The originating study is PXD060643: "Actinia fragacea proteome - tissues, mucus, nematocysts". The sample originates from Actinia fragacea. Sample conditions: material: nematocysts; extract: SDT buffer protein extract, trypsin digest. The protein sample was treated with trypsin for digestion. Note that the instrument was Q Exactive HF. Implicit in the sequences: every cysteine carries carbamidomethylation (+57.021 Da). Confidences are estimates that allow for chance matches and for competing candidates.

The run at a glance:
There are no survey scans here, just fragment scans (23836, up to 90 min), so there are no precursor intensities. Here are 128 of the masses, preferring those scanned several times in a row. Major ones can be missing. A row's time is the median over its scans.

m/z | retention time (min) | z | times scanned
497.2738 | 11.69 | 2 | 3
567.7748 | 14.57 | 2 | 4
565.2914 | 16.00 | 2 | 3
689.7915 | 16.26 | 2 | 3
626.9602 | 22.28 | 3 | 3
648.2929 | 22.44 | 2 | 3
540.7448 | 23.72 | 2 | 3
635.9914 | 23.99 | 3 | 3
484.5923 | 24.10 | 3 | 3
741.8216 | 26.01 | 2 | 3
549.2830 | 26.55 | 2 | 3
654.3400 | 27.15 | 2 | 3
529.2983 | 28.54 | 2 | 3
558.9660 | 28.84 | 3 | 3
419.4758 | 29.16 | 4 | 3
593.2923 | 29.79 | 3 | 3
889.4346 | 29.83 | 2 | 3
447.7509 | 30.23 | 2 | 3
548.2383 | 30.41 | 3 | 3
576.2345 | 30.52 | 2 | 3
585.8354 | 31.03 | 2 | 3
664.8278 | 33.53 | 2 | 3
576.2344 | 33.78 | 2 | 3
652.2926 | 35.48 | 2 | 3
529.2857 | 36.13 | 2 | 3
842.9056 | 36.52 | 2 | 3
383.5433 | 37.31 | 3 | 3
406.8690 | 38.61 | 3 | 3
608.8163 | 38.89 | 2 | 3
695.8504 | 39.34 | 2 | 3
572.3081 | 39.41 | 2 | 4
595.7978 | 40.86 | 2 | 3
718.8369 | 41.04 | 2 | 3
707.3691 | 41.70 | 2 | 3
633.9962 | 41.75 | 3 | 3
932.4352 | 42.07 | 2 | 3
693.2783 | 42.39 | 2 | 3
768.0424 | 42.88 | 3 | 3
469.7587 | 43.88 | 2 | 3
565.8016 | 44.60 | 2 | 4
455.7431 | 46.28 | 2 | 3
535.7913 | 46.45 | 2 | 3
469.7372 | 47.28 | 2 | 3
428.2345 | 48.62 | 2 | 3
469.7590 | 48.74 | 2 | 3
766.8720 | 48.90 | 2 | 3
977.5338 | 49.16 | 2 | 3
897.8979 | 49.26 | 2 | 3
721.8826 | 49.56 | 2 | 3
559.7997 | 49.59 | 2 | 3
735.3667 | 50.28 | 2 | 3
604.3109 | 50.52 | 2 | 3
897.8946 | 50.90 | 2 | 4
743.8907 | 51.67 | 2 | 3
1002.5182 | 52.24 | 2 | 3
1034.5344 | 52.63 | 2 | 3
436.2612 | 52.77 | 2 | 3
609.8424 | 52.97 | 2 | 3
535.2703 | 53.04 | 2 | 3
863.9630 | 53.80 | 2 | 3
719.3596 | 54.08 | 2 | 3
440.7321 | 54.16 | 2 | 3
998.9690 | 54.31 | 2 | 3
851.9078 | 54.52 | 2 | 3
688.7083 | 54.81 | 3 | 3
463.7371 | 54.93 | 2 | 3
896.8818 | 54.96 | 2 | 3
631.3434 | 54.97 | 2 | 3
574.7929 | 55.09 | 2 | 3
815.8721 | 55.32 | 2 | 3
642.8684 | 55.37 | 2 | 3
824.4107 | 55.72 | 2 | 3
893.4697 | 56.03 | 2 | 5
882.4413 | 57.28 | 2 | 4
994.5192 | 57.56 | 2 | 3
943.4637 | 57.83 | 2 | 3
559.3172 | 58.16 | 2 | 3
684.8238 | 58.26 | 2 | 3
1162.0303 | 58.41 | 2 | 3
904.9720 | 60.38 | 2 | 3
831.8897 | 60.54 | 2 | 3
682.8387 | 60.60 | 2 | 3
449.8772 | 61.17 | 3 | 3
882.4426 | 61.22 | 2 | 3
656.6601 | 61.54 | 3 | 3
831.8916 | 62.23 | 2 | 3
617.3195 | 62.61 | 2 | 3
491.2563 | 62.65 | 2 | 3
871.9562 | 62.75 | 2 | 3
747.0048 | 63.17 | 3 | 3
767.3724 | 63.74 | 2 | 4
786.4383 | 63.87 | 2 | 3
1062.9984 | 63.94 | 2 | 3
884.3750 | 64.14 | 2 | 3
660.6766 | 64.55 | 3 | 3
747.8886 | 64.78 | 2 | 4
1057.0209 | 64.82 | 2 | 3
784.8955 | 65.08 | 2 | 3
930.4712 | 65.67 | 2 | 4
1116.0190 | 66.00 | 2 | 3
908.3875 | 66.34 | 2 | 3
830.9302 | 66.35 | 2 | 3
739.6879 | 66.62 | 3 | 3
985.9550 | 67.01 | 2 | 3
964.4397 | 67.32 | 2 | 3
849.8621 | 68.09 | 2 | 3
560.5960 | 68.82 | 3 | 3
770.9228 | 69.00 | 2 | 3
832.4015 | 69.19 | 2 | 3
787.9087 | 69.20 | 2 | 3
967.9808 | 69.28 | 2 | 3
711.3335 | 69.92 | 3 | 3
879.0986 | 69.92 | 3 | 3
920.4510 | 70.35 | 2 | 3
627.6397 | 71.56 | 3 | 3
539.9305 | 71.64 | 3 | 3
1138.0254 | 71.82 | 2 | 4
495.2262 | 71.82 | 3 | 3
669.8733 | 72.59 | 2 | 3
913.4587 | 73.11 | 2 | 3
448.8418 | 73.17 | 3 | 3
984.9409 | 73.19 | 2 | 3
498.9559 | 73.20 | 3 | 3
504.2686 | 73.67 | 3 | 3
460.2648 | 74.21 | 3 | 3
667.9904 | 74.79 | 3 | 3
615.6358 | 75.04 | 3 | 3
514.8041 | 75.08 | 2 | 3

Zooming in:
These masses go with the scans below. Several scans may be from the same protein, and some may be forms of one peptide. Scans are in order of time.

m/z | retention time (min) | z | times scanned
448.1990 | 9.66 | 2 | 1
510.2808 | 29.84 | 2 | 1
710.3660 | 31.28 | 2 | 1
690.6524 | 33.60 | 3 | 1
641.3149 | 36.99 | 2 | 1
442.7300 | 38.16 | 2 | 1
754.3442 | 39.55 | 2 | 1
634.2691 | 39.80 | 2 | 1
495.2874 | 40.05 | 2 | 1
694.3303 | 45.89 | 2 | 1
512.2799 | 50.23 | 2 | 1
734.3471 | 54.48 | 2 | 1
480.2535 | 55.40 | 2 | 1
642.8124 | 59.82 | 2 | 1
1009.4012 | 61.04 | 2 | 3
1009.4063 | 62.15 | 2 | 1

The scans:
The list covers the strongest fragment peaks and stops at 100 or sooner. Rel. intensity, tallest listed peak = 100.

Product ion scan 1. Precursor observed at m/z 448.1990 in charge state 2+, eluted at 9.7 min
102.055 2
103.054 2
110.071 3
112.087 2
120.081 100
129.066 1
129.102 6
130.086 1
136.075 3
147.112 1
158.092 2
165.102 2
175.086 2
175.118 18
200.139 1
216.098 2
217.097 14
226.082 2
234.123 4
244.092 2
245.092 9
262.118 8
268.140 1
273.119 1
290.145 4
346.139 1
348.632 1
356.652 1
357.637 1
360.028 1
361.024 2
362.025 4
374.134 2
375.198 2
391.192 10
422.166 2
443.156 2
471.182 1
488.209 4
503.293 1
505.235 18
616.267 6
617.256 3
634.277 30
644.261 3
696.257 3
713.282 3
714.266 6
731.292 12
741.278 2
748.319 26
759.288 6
What each peak is: imm(E) = 102.06, imm(R-NH3) = 112.09, imm(F) = 120.08, y1-NH3 = 158.09, y1 = 175.12, internal NT = 216.10, internal NE-H2O = 226.08, a2 = 234.12, internal NE = 244.09, b2-NH3 = 245.09, b2 = 262.12, y2-NH3 = 273.12, y2 = 290.15, b3-NH3 = 374.13, y3 = 391.19, y4-NH3 = 488.21, y4 = 505.24, y5-H2O = 616.27, y5-NH3 = 617.26, y5 = 634.28, y6-NH3 = 731.29, y6 = 748.32
Putative peptide: FNENTDR - 0.99
Protein: Chondroitin proteoglycan 2-like isoform X1 (LOC116296439, A0A6P8I5Q4, Actinia tenebrosa)

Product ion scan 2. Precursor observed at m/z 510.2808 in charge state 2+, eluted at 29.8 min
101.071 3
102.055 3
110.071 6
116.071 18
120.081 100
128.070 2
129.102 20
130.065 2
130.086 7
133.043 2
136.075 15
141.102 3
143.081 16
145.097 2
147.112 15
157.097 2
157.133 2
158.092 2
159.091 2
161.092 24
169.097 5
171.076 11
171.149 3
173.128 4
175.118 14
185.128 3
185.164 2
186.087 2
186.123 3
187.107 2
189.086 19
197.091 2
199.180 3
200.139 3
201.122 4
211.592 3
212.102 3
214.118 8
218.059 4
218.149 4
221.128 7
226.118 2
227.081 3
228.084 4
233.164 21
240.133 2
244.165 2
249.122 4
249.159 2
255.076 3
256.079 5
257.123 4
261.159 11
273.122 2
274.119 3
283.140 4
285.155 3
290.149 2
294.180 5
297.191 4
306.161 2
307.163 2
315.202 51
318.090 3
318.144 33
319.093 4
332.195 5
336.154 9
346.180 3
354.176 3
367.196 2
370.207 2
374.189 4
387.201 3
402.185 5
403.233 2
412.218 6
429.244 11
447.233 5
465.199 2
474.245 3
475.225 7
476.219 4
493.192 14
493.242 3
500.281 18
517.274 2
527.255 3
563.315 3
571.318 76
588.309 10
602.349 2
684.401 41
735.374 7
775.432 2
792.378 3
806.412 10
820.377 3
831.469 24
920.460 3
What each peak is: imm(F) = 120.08, y1-H2O = 129.10, y1-NH3 = 130.09, internal PA-CO = 141.10, internal AA = 143.08, y1 = 147.11, internal LA-CO = 157.13, internal AN-CO = 158.09, a2 = 161.09, internal PA = 169.10, b2-H2O = 171.08, internal LA = 185.13, internal AN = 186.09, b2 = 189.09, y2-H2O = 200.14, y2-NH3 = 201.12, internal NP = 212.10, y2 = 218.15, internal TF-CO = 221.13, internal FL-CO = 233.16, internal TF = 249.12, internal AAN = 257.12, internal FL = 261.16, internal ANP = 283.14, y3-H2O = 297.19, y3 = 315.20, b3-H2O = 318.14, internal FLA = 332.20, b3 = 336.15, internal AANP = 354.18, internal LAAN = 370.21, internal FLAA = 403.23, y4-NH3 = 412.22, y4 = 429.24, y5 = 500.28, y6 = 571.32, y7 = 684.40, y8 = 831.47
Putative peptide: STFLAANPAK - 0.99
Protein: Uncharacterized protein LOC116306425 isoform X1 (LOC116306425, A0A6P8IYU9, Actinia tenebrosa)

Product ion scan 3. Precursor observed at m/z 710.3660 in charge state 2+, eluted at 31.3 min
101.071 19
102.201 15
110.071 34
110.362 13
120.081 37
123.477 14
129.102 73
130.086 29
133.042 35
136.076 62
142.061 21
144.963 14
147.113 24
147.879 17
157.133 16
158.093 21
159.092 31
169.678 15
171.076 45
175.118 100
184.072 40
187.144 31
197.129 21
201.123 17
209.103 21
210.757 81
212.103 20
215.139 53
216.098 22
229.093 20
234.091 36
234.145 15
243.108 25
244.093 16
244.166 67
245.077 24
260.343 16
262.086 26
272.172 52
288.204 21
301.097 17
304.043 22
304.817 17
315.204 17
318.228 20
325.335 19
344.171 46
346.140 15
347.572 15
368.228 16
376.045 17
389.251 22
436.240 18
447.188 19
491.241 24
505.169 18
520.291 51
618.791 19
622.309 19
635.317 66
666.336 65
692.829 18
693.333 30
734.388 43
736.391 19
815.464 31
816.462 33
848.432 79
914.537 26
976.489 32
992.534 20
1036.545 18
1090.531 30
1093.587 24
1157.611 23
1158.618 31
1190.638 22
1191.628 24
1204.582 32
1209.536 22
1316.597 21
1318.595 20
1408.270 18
What each peak is: imm(Q) = 101.07, y1-NH3 = 158.09, y1 = 175.12, a2 = 187.14, b2-H2O = 197.13, b2 = 215.14, y2 = 288.20, y3 = 389.25, y4 = 520.29, y5 = 635.32, y6 = 734.39, y7 = 848.43, y8 = 976.49, y9 = 1090.53, y10 = 1204.58
Putative peptide: ITNNQNVDMTIR with an M+1 precursor - 0.90
Protein: Exportin-2 (LOC116290462, A0A6P8HKY8, Actinia tenebrosa)

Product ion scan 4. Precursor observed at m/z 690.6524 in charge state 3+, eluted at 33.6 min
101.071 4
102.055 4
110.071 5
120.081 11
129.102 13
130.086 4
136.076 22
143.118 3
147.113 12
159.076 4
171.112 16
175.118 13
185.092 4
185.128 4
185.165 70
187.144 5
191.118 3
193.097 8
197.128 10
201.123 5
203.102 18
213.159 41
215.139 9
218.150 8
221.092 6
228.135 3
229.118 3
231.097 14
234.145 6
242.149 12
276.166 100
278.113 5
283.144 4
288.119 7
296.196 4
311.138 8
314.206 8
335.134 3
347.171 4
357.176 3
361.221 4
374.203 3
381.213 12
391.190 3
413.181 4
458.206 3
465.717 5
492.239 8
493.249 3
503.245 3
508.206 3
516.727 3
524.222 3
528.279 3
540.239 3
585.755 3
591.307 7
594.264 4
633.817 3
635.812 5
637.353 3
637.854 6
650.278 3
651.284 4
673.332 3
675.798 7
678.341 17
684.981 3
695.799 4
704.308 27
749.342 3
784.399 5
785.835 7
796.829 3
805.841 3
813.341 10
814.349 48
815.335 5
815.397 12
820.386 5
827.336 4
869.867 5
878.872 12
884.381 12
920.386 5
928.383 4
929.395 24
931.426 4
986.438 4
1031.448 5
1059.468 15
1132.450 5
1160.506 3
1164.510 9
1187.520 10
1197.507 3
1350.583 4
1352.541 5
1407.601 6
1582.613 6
What each peak is: imm(Q) = 101.07, imm(E) = 102.06, imm(H) = 110.07, imm(Y) = 136.08, y1 = 175.12, a2 = 185.17, internal LT-CO = 187.14, internal GY-CO = 193.10, internal LT-H2O = 197.13, internal VT = 201.12, internal TE-CO = 203.10, b2 = 213.16, internal LT = 215.14, internal GY = 221.09, internal TE = 231.10, y2 = 276.17, internal GYG = 278.11, internal TEG = 288.12, b3-H2O = 296.20, b3 = 314.21, y3 = 391.19, y8 2+ = 465.72, y4 = 492.24, y10-NH3 2+ = 585.76, y5 = 591.31, y10 2+ = 594.26, y11 2+ = 675.80, y6 = 678.34, precursor-NH3 3+ = 684.98, y12-NH3 2+ = 695.80, y12 2+ = 704.31, y13 2+ = 785.84, y14-NH3 2+ = 805.84, y14 2+ = 814.35, y7 = 815.40, y15-H2O 2+ = 869.87, y15 2+ = 878.87, y16-H2O 2+ = 920.39, y16 2+ = 929.40, y9 = 1059.47, y10 = 1187.52, y11 = 1350.58, y12 = 1407.60
Putative peptide: VLTEGYGYQEDHSVTDTR - 0.99
Protein: Signal peptidase complex subunit 2 (LOC116294862, A0A6P8I0J7, Actinia tenebrosa)

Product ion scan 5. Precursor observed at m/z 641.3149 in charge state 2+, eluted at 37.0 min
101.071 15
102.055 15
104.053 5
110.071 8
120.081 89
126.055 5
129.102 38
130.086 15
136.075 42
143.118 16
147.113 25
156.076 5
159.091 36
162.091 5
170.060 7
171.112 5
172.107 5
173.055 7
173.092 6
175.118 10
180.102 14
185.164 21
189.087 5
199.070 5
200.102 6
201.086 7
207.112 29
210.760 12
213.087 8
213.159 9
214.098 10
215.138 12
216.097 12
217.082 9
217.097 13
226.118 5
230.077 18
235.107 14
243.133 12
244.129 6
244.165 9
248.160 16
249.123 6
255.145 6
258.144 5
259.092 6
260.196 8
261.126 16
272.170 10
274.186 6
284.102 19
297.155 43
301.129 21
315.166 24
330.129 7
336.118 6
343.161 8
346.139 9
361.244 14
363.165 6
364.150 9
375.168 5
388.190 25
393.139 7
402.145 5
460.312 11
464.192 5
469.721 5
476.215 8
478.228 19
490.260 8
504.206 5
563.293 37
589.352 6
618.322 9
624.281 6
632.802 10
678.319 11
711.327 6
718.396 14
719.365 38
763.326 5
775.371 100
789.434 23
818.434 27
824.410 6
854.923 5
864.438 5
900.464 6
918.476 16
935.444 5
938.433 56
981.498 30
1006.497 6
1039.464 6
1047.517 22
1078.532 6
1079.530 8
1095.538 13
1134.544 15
What each peak is: imm(E) = 102.06, imm(F) = 120.08, y1-H2O = 129.10, y1-NH3 = 130.09, y1 = 147.11, a2 = 207.11, b2-H2O = 217.10, b2 = 235.11, y2 = 248.16, internal EEA = 330.13, b3-H2O = 346.14, y3 = 361.24, b3 = 364.15, y4 = 460.31, y5 = 589.35, precursor-NH3 2+ = 632.80, y6 = 718.40, y7 = 789.43, y8-H2O = 900.46, y8 = 918.48, y9 = 1047.52, y10 = 1134.54
Putative peptide: FSEEAEEVITK - 0.99
Protein: Proteasome activator complex subunit 3-like (LOC116301822, A0A6P8IJ42, Actinia tenebrosa)

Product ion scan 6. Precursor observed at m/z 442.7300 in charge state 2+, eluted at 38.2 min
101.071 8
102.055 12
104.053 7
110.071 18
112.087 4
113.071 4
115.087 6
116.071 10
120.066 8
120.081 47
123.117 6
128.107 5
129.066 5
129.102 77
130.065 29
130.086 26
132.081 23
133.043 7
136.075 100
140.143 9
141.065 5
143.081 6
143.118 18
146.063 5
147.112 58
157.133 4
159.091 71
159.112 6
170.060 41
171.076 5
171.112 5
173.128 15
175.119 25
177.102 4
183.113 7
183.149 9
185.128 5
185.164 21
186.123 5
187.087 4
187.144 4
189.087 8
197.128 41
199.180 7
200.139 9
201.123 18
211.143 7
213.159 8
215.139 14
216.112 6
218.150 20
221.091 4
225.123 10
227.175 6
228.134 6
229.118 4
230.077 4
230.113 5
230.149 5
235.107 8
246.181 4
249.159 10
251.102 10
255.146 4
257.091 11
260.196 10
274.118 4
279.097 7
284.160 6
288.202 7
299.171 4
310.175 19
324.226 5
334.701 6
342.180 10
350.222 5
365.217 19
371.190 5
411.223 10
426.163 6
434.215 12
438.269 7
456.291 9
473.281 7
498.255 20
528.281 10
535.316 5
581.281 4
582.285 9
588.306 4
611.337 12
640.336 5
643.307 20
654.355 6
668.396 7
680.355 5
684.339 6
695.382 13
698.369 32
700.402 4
What each peak is: y1-H2O = 129.10, y1-NH3 = 130.09, imm(Y) = 136.08, y1 = 147.11, imm(W) = 159.09, b2 = 274.12, y2 = 310.18, y3 = 411.22, precursor-NH3 2+ = 434.22, y4 = 498.26, y5 = 611.34, y6-H2O = 680.36, y6 = 698.37
Putative peptide: WSISTYK - 0.99
Protein: Arfaptin-2-like isoform X1 (LOC116286661, A0A6P8H8K2, Actinia tenebrosa)

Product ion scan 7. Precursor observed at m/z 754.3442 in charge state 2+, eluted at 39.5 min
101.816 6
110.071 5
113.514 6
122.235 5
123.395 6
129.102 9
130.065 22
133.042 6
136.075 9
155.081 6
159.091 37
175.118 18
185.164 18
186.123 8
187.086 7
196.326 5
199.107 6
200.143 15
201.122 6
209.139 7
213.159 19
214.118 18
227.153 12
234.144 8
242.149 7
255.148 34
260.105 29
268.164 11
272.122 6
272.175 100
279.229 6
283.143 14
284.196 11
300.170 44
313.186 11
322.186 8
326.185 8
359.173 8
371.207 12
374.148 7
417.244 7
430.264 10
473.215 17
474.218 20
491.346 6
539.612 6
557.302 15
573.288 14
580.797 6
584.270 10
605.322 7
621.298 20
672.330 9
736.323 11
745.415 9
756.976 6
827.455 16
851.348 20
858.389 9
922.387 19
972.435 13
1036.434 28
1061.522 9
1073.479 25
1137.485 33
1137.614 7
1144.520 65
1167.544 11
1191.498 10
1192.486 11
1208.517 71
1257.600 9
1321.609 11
What each peak is: imm(W) = 159.09, y1 = 175.12, a2 = 272.18, b2 = 300.17, b3 = 371.21, y3 = 417.24, y5-CH4SO = 557.30, y5 = 621.30, y6-CH4SO = 672.33, y6 = 736.32, y7 = 851.35, y8-CH4SO = 858.39, y8 = 922.39, y9-CH4SO = 972.44, y9 = 1036.43, y10-CH4SO = 1073.48, y10 = 1137.49, y11-CH4SO = 1144.52, y11-NH3 = 1191.50, y11 = 1208.52, y12-CH4SO = 1257.60, y12 = 1321.61
Putative peptide: WLATNADDGM[+15.9949]IER - 0.99
Protein: Uncharacterized protein LOC116306425 isoform X1 (LOC116306425, A0A6P8IYU9, Actinia tenebrosa)

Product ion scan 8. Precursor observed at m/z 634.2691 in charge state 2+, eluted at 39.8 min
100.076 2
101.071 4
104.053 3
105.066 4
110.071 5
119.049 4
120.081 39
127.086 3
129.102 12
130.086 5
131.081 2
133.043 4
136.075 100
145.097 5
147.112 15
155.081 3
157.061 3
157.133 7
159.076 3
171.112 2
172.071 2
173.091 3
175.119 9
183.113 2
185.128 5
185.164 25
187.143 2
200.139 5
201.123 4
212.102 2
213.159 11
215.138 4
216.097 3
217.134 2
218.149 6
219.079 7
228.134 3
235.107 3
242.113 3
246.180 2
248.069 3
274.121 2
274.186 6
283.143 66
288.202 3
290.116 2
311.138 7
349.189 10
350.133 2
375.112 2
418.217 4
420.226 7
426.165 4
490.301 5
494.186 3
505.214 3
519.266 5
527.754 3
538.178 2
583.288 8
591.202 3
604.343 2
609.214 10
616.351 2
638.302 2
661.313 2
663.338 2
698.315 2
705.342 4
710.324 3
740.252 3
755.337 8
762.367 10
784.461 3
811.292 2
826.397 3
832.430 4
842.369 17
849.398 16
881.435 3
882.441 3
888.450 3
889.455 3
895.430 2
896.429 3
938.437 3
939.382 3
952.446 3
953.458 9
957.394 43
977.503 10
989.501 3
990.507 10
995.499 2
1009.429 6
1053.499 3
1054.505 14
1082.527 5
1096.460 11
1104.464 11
What each peak is: imm(M) = 104.05, imm(F) = 120.08, y1-H2O = 129.10, y1-NH3 = 130.09, imm(Y) = 136.08, y1 = 147.11, y2-H2O = 200.14, y2-NH3 = 201.12, y2 = 218.15, internal YA = 235.11, internal AMA = 274.12, a2 = 283.14, b2 = 311.14, y3 = 349.19, internal FDS = 350.13, internal DSGD = 375.11, y4 = 420.23, b3 = 426.17, y5 = 583.29, y6 = 698.32, y7 = 755.34, y8 = 842.37, y9-H2O = 939.38, y9 = 957.39, y10 = 1104.46
Putative peptide: YFDSGDYAMAK - 0.99
Protein: Alpha-endosulfine-like (LOC116300093, A0A6P8IBL8, Actinia tenebrosa)
Probable co-eluting peptide: VLTGGSM[+15.9949]NPFVK/2 at m/z 633.33, with b2 = 213.16, y2 = 246.18, y4 = 490.30, y5 = 604.34, y8 = 895.43, y9 = 952.45, y10 = 1053.50

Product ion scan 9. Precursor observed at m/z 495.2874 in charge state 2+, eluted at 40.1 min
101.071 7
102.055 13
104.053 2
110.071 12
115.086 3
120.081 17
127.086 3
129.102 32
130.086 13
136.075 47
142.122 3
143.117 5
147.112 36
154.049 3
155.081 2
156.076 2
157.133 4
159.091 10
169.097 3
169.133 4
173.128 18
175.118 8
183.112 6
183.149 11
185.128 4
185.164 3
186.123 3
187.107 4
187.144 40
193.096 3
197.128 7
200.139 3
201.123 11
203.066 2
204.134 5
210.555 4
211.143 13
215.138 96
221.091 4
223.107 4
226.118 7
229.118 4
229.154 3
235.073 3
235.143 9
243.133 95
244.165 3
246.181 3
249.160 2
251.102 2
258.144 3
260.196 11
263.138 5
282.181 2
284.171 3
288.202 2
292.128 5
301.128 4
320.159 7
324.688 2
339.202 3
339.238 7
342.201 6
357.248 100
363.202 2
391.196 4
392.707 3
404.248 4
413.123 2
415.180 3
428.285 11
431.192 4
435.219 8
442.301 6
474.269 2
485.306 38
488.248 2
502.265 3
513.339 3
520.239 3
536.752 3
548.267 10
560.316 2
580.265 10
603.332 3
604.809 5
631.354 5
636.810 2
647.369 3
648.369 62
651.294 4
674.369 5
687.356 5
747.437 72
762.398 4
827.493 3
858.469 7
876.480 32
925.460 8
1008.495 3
What each peak is: imm(E) = 102.06, y1-H2O = 129.10, y1-NH3 = 130.09, imm(Y) = 136.08, y1 = 147.11, internal AP = 169.10, internal PL-CO = 183.15, internal YG-CO = 193.10, internal EV-CO = 201.12, internal PL = 211.14, a2 = 215.14, internal YG = 221.09, internal GAP = 226.12, internal EV = 229.12, internal VY-CO = 235.14, b2 = 243.13, y2 = 260.20, internal VY = 263.14, internal APL = 282.18, internal YGA = 292.13, internal VYG = 320.16, y6 2+ = 324.69, internal GAPL = 339.20, y3-H2O = 339.24, b3 = 342.20, y3 = 357.25, internal VYGA = 391.20, y4 = 428.29, y5 = 485.31, y6 = 648.37, y7 = 747.44, y8-H2O = 858.47, y8 = 876.48
Putative peptide: IEVYGAPLK - 0.99
Protein: Uncharacterized protein LOC116306425 isoform X1 (LOC116306425, A0A6P8IYU9, Actinia tenebrosa)

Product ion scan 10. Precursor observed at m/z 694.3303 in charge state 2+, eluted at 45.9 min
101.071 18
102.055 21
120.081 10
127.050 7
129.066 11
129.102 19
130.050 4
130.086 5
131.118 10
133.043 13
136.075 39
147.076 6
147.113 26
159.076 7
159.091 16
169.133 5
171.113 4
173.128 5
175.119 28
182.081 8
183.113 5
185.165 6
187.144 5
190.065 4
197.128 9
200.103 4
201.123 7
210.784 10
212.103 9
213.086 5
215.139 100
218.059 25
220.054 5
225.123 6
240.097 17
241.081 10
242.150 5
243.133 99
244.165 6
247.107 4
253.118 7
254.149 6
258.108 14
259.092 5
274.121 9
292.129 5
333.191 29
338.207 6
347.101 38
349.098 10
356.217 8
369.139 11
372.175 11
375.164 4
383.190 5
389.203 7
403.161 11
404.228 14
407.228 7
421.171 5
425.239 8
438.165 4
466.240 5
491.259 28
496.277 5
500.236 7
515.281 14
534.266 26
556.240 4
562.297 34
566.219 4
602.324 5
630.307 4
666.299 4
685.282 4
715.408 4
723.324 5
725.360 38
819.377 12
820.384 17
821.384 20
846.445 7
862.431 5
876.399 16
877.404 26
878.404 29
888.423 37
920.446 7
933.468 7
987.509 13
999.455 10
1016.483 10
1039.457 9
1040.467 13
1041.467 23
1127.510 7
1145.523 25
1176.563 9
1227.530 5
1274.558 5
What each peak is: imm(Q) = 101.07, imm(E) = 102.06, y1-H2O = 129.10, y1-NH3 = 130.09, imm(Y) = 136.08, y1 = 147.11, internal AS = 159.08, imm(W) = 159.09, a2 = 215.14, b2-H2O = 225.12, internal EQ-H2O = 240.10, internal EE-H2O = 241.08, b2 = 243.13, internal EQ = 258.11, internal EE = 259.09, internal QY = 292.13, y2 = 333.19, b3 = 372.18, internal EQY-H2O = 403.16, y3 = 404.23, internal EQY = 421.17, y4 = 491.26, b4 = 500.24, y5 = 562.30, y6 = 725.36, y7 = 888.42, y8-NH3 = 999.46, y8 = 1016.48, y9-H2O = 1127.51, y9 = 1145.52, y10 = 1274.56
Putative peptide: LEEQYYASAWK - 0.99
Protein: Uncharacterized protein LOC116306425 isoform X1 (LOC116306425, A0A6P8IYU9, Actinia tenebrosa)

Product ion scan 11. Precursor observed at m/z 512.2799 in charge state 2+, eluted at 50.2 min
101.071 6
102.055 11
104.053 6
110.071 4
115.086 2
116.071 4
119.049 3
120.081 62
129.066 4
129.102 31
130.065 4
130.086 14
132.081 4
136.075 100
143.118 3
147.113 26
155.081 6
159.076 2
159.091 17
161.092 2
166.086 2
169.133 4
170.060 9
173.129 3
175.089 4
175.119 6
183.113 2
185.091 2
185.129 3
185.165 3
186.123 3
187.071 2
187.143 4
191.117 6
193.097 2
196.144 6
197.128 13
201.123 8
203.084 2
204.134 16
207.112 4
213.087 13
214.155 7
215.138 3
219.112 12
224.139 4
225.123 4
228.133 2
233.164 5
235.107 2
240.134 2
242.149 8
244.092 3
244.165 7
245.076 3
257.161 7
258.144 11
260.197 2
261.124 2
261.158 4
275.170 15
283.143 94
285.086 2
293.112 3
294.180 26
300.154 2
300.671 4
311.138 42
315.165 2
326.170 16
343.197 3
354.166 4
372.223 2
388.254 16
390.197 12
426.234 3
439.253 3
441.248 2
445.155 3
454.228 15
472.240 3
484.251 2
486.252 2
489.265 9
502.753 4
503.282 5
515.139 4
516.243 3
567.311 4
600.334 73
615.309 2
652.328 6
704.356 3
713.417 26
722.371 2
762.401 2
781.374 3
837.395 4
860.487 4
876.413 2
What each peak is: imm(Q) = 101.07, imm(F) = 120.08, y1-H2O = 129.10, y1-NH3 = 130.09, imm(Y) = 136.08, y1 = 147.11, internal PD-CO = 185.09, internal PD = 213.09, internal IQ-CO = 214.16, internal FI-CO = 233.16, internal IQ = 242.15, y2-H2O = 257.16, y2-NH3 = 258.14, internal FI = 261.16, y2 = 275.17, a2 = 283.14, y5 2+ = 300.67, b2 = 311.14, internal IPD = 326.17, y3 = 388.25, internal IPDI = 439.25, internal PDIQ = 454.23, y4-NH3 = 486.25, y4 = 503.28, y5 = 600.33, y6 = 713.42, y7 = 860.49
Putative peptide: YFIPDIQK - 0.99
Protein: Exportin-2 (LOC116290462, A0A6P8HKY8, Actinia tenebrosa)

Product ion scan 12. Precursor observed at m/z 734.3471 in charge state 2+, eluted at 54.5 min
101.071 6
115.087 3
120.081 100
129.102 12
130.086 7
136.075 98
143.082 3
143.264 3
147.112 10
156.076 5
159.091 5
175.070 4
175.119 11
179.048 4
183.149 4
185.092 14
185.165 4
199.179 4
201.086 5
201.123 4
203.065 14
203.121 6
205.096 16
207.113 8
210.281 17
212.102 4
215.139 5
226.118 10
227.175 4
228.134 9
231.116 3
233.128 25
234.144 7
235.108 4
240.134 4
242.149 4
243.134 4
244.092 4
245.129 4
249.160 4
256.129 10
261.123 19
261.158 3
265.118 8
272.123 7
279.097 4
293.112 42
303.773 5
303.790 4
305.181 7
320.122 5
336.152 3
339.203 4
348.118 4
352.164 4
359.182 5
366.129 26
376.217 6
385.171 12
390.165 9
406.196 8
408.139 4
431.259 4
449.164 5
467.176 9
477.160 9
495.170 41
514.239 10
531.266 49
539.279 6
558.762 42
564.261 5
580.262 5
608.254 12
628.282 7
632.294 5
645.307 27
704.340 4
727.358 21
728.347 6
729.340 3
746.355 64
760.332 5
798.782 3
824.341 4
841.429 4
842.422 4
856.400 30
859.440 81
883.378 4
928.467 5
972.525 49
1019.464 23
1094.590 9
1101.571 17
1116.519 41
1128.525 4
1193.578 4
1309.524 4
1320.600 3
What each peak is: imm(F) = 120.08, y1-H2O = 129.10, y1-NH3 = 130.09, imm(Y) = 136.08, y1 = 147.11, b2 = 205.10, y2 = 234.14, y3 = 305.18, internal TYA = 336.15, b3 = 352.16, y4 = 376.22, internal PYE = 390.17, y5 = 539.28, y10 2+ = 558.76, y11 2+ = 632.29, y7 = 727.36, y8 = 856.40, y9 = 1019.46, y10 = 1116.52, y12 = 1320.60
Putative peptide: FGFPYESTYAASK - 0.99
Protein: a variant or close relative of Dehydrogenase/reductase SDR family member 7-like isoform X1 (LOC116309043, A0A6P8JCW6, Actinia tenebrosa)

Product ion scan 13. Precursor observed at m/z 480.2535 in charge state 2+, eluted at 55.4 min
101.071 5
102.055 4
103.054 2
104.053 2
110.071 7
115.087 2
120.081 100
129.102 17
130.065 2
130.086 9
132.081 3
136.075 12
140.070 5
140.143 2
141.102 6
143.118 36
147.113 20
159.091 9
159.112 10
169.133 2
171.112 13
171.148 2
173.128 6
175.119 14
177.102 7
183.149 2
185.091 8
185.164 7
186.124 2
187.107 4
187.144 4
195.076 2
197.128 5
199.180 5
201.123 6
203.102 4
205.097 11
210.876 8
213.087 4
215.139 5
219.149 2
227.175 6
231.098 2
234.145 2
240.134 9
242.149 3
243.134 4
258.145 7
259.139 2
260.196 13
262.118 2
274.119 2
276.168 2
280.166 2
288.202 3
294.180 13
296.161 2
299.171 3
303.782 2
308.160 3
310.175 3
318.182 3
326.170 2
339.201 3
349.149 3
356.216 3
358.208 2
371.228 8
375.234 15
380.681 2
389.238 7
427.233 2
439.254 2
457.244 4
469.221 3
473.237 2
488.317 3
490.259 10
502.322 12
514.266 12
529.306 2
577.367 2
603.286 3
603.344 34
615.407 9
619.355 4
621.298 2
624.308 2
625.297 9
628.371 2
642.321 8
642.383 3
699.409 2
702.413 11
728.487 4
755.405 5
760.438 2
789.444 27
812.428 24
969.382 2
What each peak is: imm(Q) = 101.07, imm(F) = 120.08, y1-H2O = 129.10, y1-NH3 = 130.09, imm(Y) = 136.08, y1 = 147.11, a2 = 177.10, b2 = 205.10, y2-H2O = 276.17, y2 = 294.18, internal GLQ = 299.17, b3 = 318.18, internal QGY = 349.15, y3 = 457.24, y4 = 514.27, y5-NH3 = 625.30, y5 = 642.32, y6 = 755.41, y7 = 812.43
Putative peptide: FGLQGYFK - 0.99
Protein: Dehydrogenase/reductase SDR family member 7-like isoform X1 (LOC116309043, A0A6P8JCW6, Actinia tenebrosa)

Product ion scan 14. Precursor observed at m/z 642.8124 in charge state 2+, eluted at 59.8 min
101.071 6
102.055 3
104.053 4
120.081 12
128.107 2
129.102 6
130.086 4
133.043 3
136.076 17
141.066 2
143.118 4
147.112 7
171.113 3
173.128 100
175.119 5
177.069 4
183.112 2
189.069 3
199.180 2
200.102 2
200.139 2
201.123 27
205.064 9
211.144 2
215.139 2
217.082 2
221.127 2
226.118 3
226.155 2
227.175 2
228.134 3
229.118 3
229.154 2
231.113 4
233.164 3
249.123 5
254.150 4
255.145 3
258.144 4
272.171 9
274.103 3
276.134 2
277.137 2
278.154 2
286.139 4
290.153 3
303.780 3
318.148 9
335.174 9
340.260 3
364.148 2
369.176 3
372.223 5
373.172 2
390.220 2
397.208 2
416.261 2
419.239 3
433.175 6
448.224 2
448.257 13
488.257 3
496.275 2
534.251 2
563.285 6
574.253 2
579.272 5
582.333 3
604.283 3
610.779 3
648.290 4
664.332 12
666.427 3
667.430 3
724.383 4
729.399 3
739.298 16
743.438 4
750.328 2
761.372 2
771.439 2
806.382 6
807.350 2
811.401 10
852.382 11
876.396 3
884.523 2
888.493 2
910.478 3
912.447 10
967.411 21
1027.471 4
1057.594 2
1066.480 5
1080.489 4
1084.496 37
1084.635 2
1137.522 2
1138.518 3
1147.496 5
What each peak is: imm(M) = 104.05, imm(F) = 120.08, y1-H2O = 129.10, y1-NH3 = 130.09, internal LG-CO = 143.12, y1 = 147.11, internal LG = 171.11, a2 = 173.13, b2-H2O = 183.11, internal GM = 189.07, b2 = 201.12, internal DT = 217.08, internal TF-CO = 221.13, internal DL = 229.12, internal TF-H2O = 231.11, internal TF = 249.12, b3 = 258.14, internal GDT = 274.10, y2 = 278.15, internal LGD = 286.14, y3-NH3 = 318.15, y3 = 335.17, internal DTF = 364.15, b4 = 373.17, y4 = 448.26, y5 = 563.29, y6 = 664.33, y7 = 811.40, y8 = 912.45, y9 = 1027.47, y10-H2O = 1066.48, y10 = 1084.50
Putative peptide: SLGDTFTDLGMK - 0.99
Protein: Arfaptin-2-like isoform X1 (LOC116286661, A0A6P8H8K2, Actinia tenebrosa)

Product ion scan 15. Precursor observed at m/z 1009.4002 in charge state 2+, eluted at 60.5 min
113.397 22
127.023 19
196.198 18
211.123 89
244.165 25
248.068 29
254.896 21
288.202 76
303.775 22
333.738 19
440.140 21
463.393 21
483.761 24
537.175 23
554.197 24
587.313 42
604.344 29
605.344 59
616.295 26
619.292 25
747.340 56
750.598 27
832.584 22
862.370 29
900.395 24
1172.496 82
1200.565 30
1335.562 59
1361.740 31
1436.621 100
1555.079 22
What each peak is: b2 = 248.07, y2 = 288.20, y5 = 587.31, y6 = 747.34, y7 = 862.37, y9 = 1172.50, y10 = 1335.56, y11 = 1436.62
Putative peptide: CSNGYTYYFDCPSDLR - 0.90
Protein: Chondroitin proteoglycan 2-like isoform X1 (LOC116296439, A0A6P8I5Q4, Actinia tenebrosa)

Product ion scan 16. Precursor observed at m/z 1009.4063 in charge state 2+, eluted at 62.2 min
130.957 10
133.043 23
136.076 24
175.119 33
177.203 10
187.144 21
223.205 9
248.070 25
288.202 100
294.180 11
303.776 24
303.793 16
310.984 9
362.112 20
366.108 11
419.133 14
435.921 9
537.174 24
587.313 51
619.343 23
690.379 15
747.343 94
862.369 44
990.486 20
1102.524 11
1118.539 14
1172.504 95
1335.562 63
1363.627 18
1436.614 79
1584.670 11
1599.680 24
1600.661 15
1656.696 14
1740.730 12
Same precursor as scan 15, but 2 min later. Recurring here: that scan's b2, y2, y5, y6, y7, y9, y10 and y11.
What each peak is: a1 = 133.04, imm(Y) = 136.08, y1 = 175.12, b2 = 248.07, y2 = 288.20, b3 = 362.11, b4 = 419.13, y5 = 587.31, y6 = 747.34, y7 = 862.37, y9 = 1172.50, y10 = 1335.56, y11 = 1436.61, y12 = 1599.68, y13 = 1656.70
Putative peptide: CSNGYTYYFDCPSDLR - 0.99
Protein: Chondroitin proteoglycan 2-like isoform X1 (LOC116296439, A0A6P8I5Q4, Actinia tenebrosa)

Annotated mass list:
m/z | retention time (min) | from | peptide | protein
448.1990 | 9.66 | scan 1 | FNENTDR | Chondroitin proteoglycan 2-like isoform X1 (A0A6P8I5Q4)
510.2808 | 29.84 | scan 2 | STFLAANPAK | Uncharacterized protein LOC116306425 isoform X1 (A0A6P8IYU9)
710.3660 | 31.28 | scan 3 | ITNNQNVDMTIR with an M+1 precursor | Exportin-2 (A0A6P8HKY8)
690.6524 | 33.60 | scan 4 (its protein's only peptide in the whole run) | VLTEGYGYQEDHSVTDTR | Signal peptidase complex subunit 2 (A0A6P8I0J7) (rests on one peptide)
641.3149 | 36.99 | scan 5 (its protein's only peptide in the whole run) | FSEEAEEVITK | Proteasome activator complex subunit 3-like (A0A6P8IJ42) (rests on one peptide)
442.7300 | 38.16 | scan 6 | WSISTYK | Arfaptin-2-like isoform X1 (A0A6P8H8K2)
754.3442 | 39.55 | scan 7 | WLATNADDGM[+15.9949]IER | Uncharacterized protein LOC116306425 isoform X1 (A0A6P8IYU9)
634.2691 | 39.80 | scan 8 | YFDSGDYAMAK | Alpha-endosulfine-like (A0A6P8IBL8)
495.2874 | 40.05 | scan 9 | IEVYGAPLK | Uncharacterized protein LOC116306425 isoform X1 (A0A6P8IYU9)
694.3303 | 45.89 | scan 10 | LEEQYYASAWK | Uncharacterized protein LOC116306425 isoform X1 (A0A6P8IYU9)
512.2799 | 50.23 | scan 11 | YFIPDIQK | Exportin-2 (A0A6P8HKY8)
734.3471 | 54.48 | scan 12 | FGFPYESTYAASK | a variant or close relative of Dehydrogenase/reductase SDR family member 7-like isoform X1 (A0A6P8JCW6)
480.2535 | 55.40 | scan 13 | FGLQGYFK | Dehydrogenase/reductase SDR family member 7-like isoform X1 (A0A6P8JCW6)
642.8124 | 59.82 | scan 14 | SLGDTFTDLGMK | Arfaptin-2-like isoform X1 (A0A6P8H8K2)
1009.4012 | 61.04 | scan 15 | CSNGYTYYFDCPSDLR | Chondroitin proteoglycan 2-like isoform X1 (A0A6P8I5Q4)
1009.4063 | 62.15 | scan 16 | CSNGYTYYFDCPSDLR | Chondroitin proteoglycan 2-like isoform X1 (A0A6P8I5Q4)

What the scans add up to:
- Scans 1, 15 and 16: 2 peptides of Chondroitin proteoglycan 2-like isoform X1 (LOC116296439, A0A6P8I5Q4, Actinia tenebrosa). These scans cover residues 443-465 of its 476 residues.
- Scans 2, 7, 9 and 10: 4 peptides of Uncharacterized protein LOC116306425 isoform X1 (LOC116306425, A0A6P8IYU9, Actinia tenebrosa). These scans cover residues 387-399, 558-566, 1186-1196 and 1248-1257 of its 1278 residues.
- Scans 3 and 11: 2 peptides of Exportin-2 (LOC116290462, A0A6P8HKY8, Actinia tenebrosa). These scans cover residues 46-57 and 821-828 of its 966 residues.
- Scans 6 and 14: 2 peptides of Arfaptin-2-like isoform X1 (LOC116286661, A0A6P8H8K2, Actinia tenebrosa). These scans cover residues 129-135 and 193-204 of its 370 residues.
- Scans 12 and 13: 2 peptides of Dehydrogenase/reductase SDR family member 7-like isoform X1 (LOC116309043, A0A6P8JCW6, Actinia tenebrosa) or of its close relatives.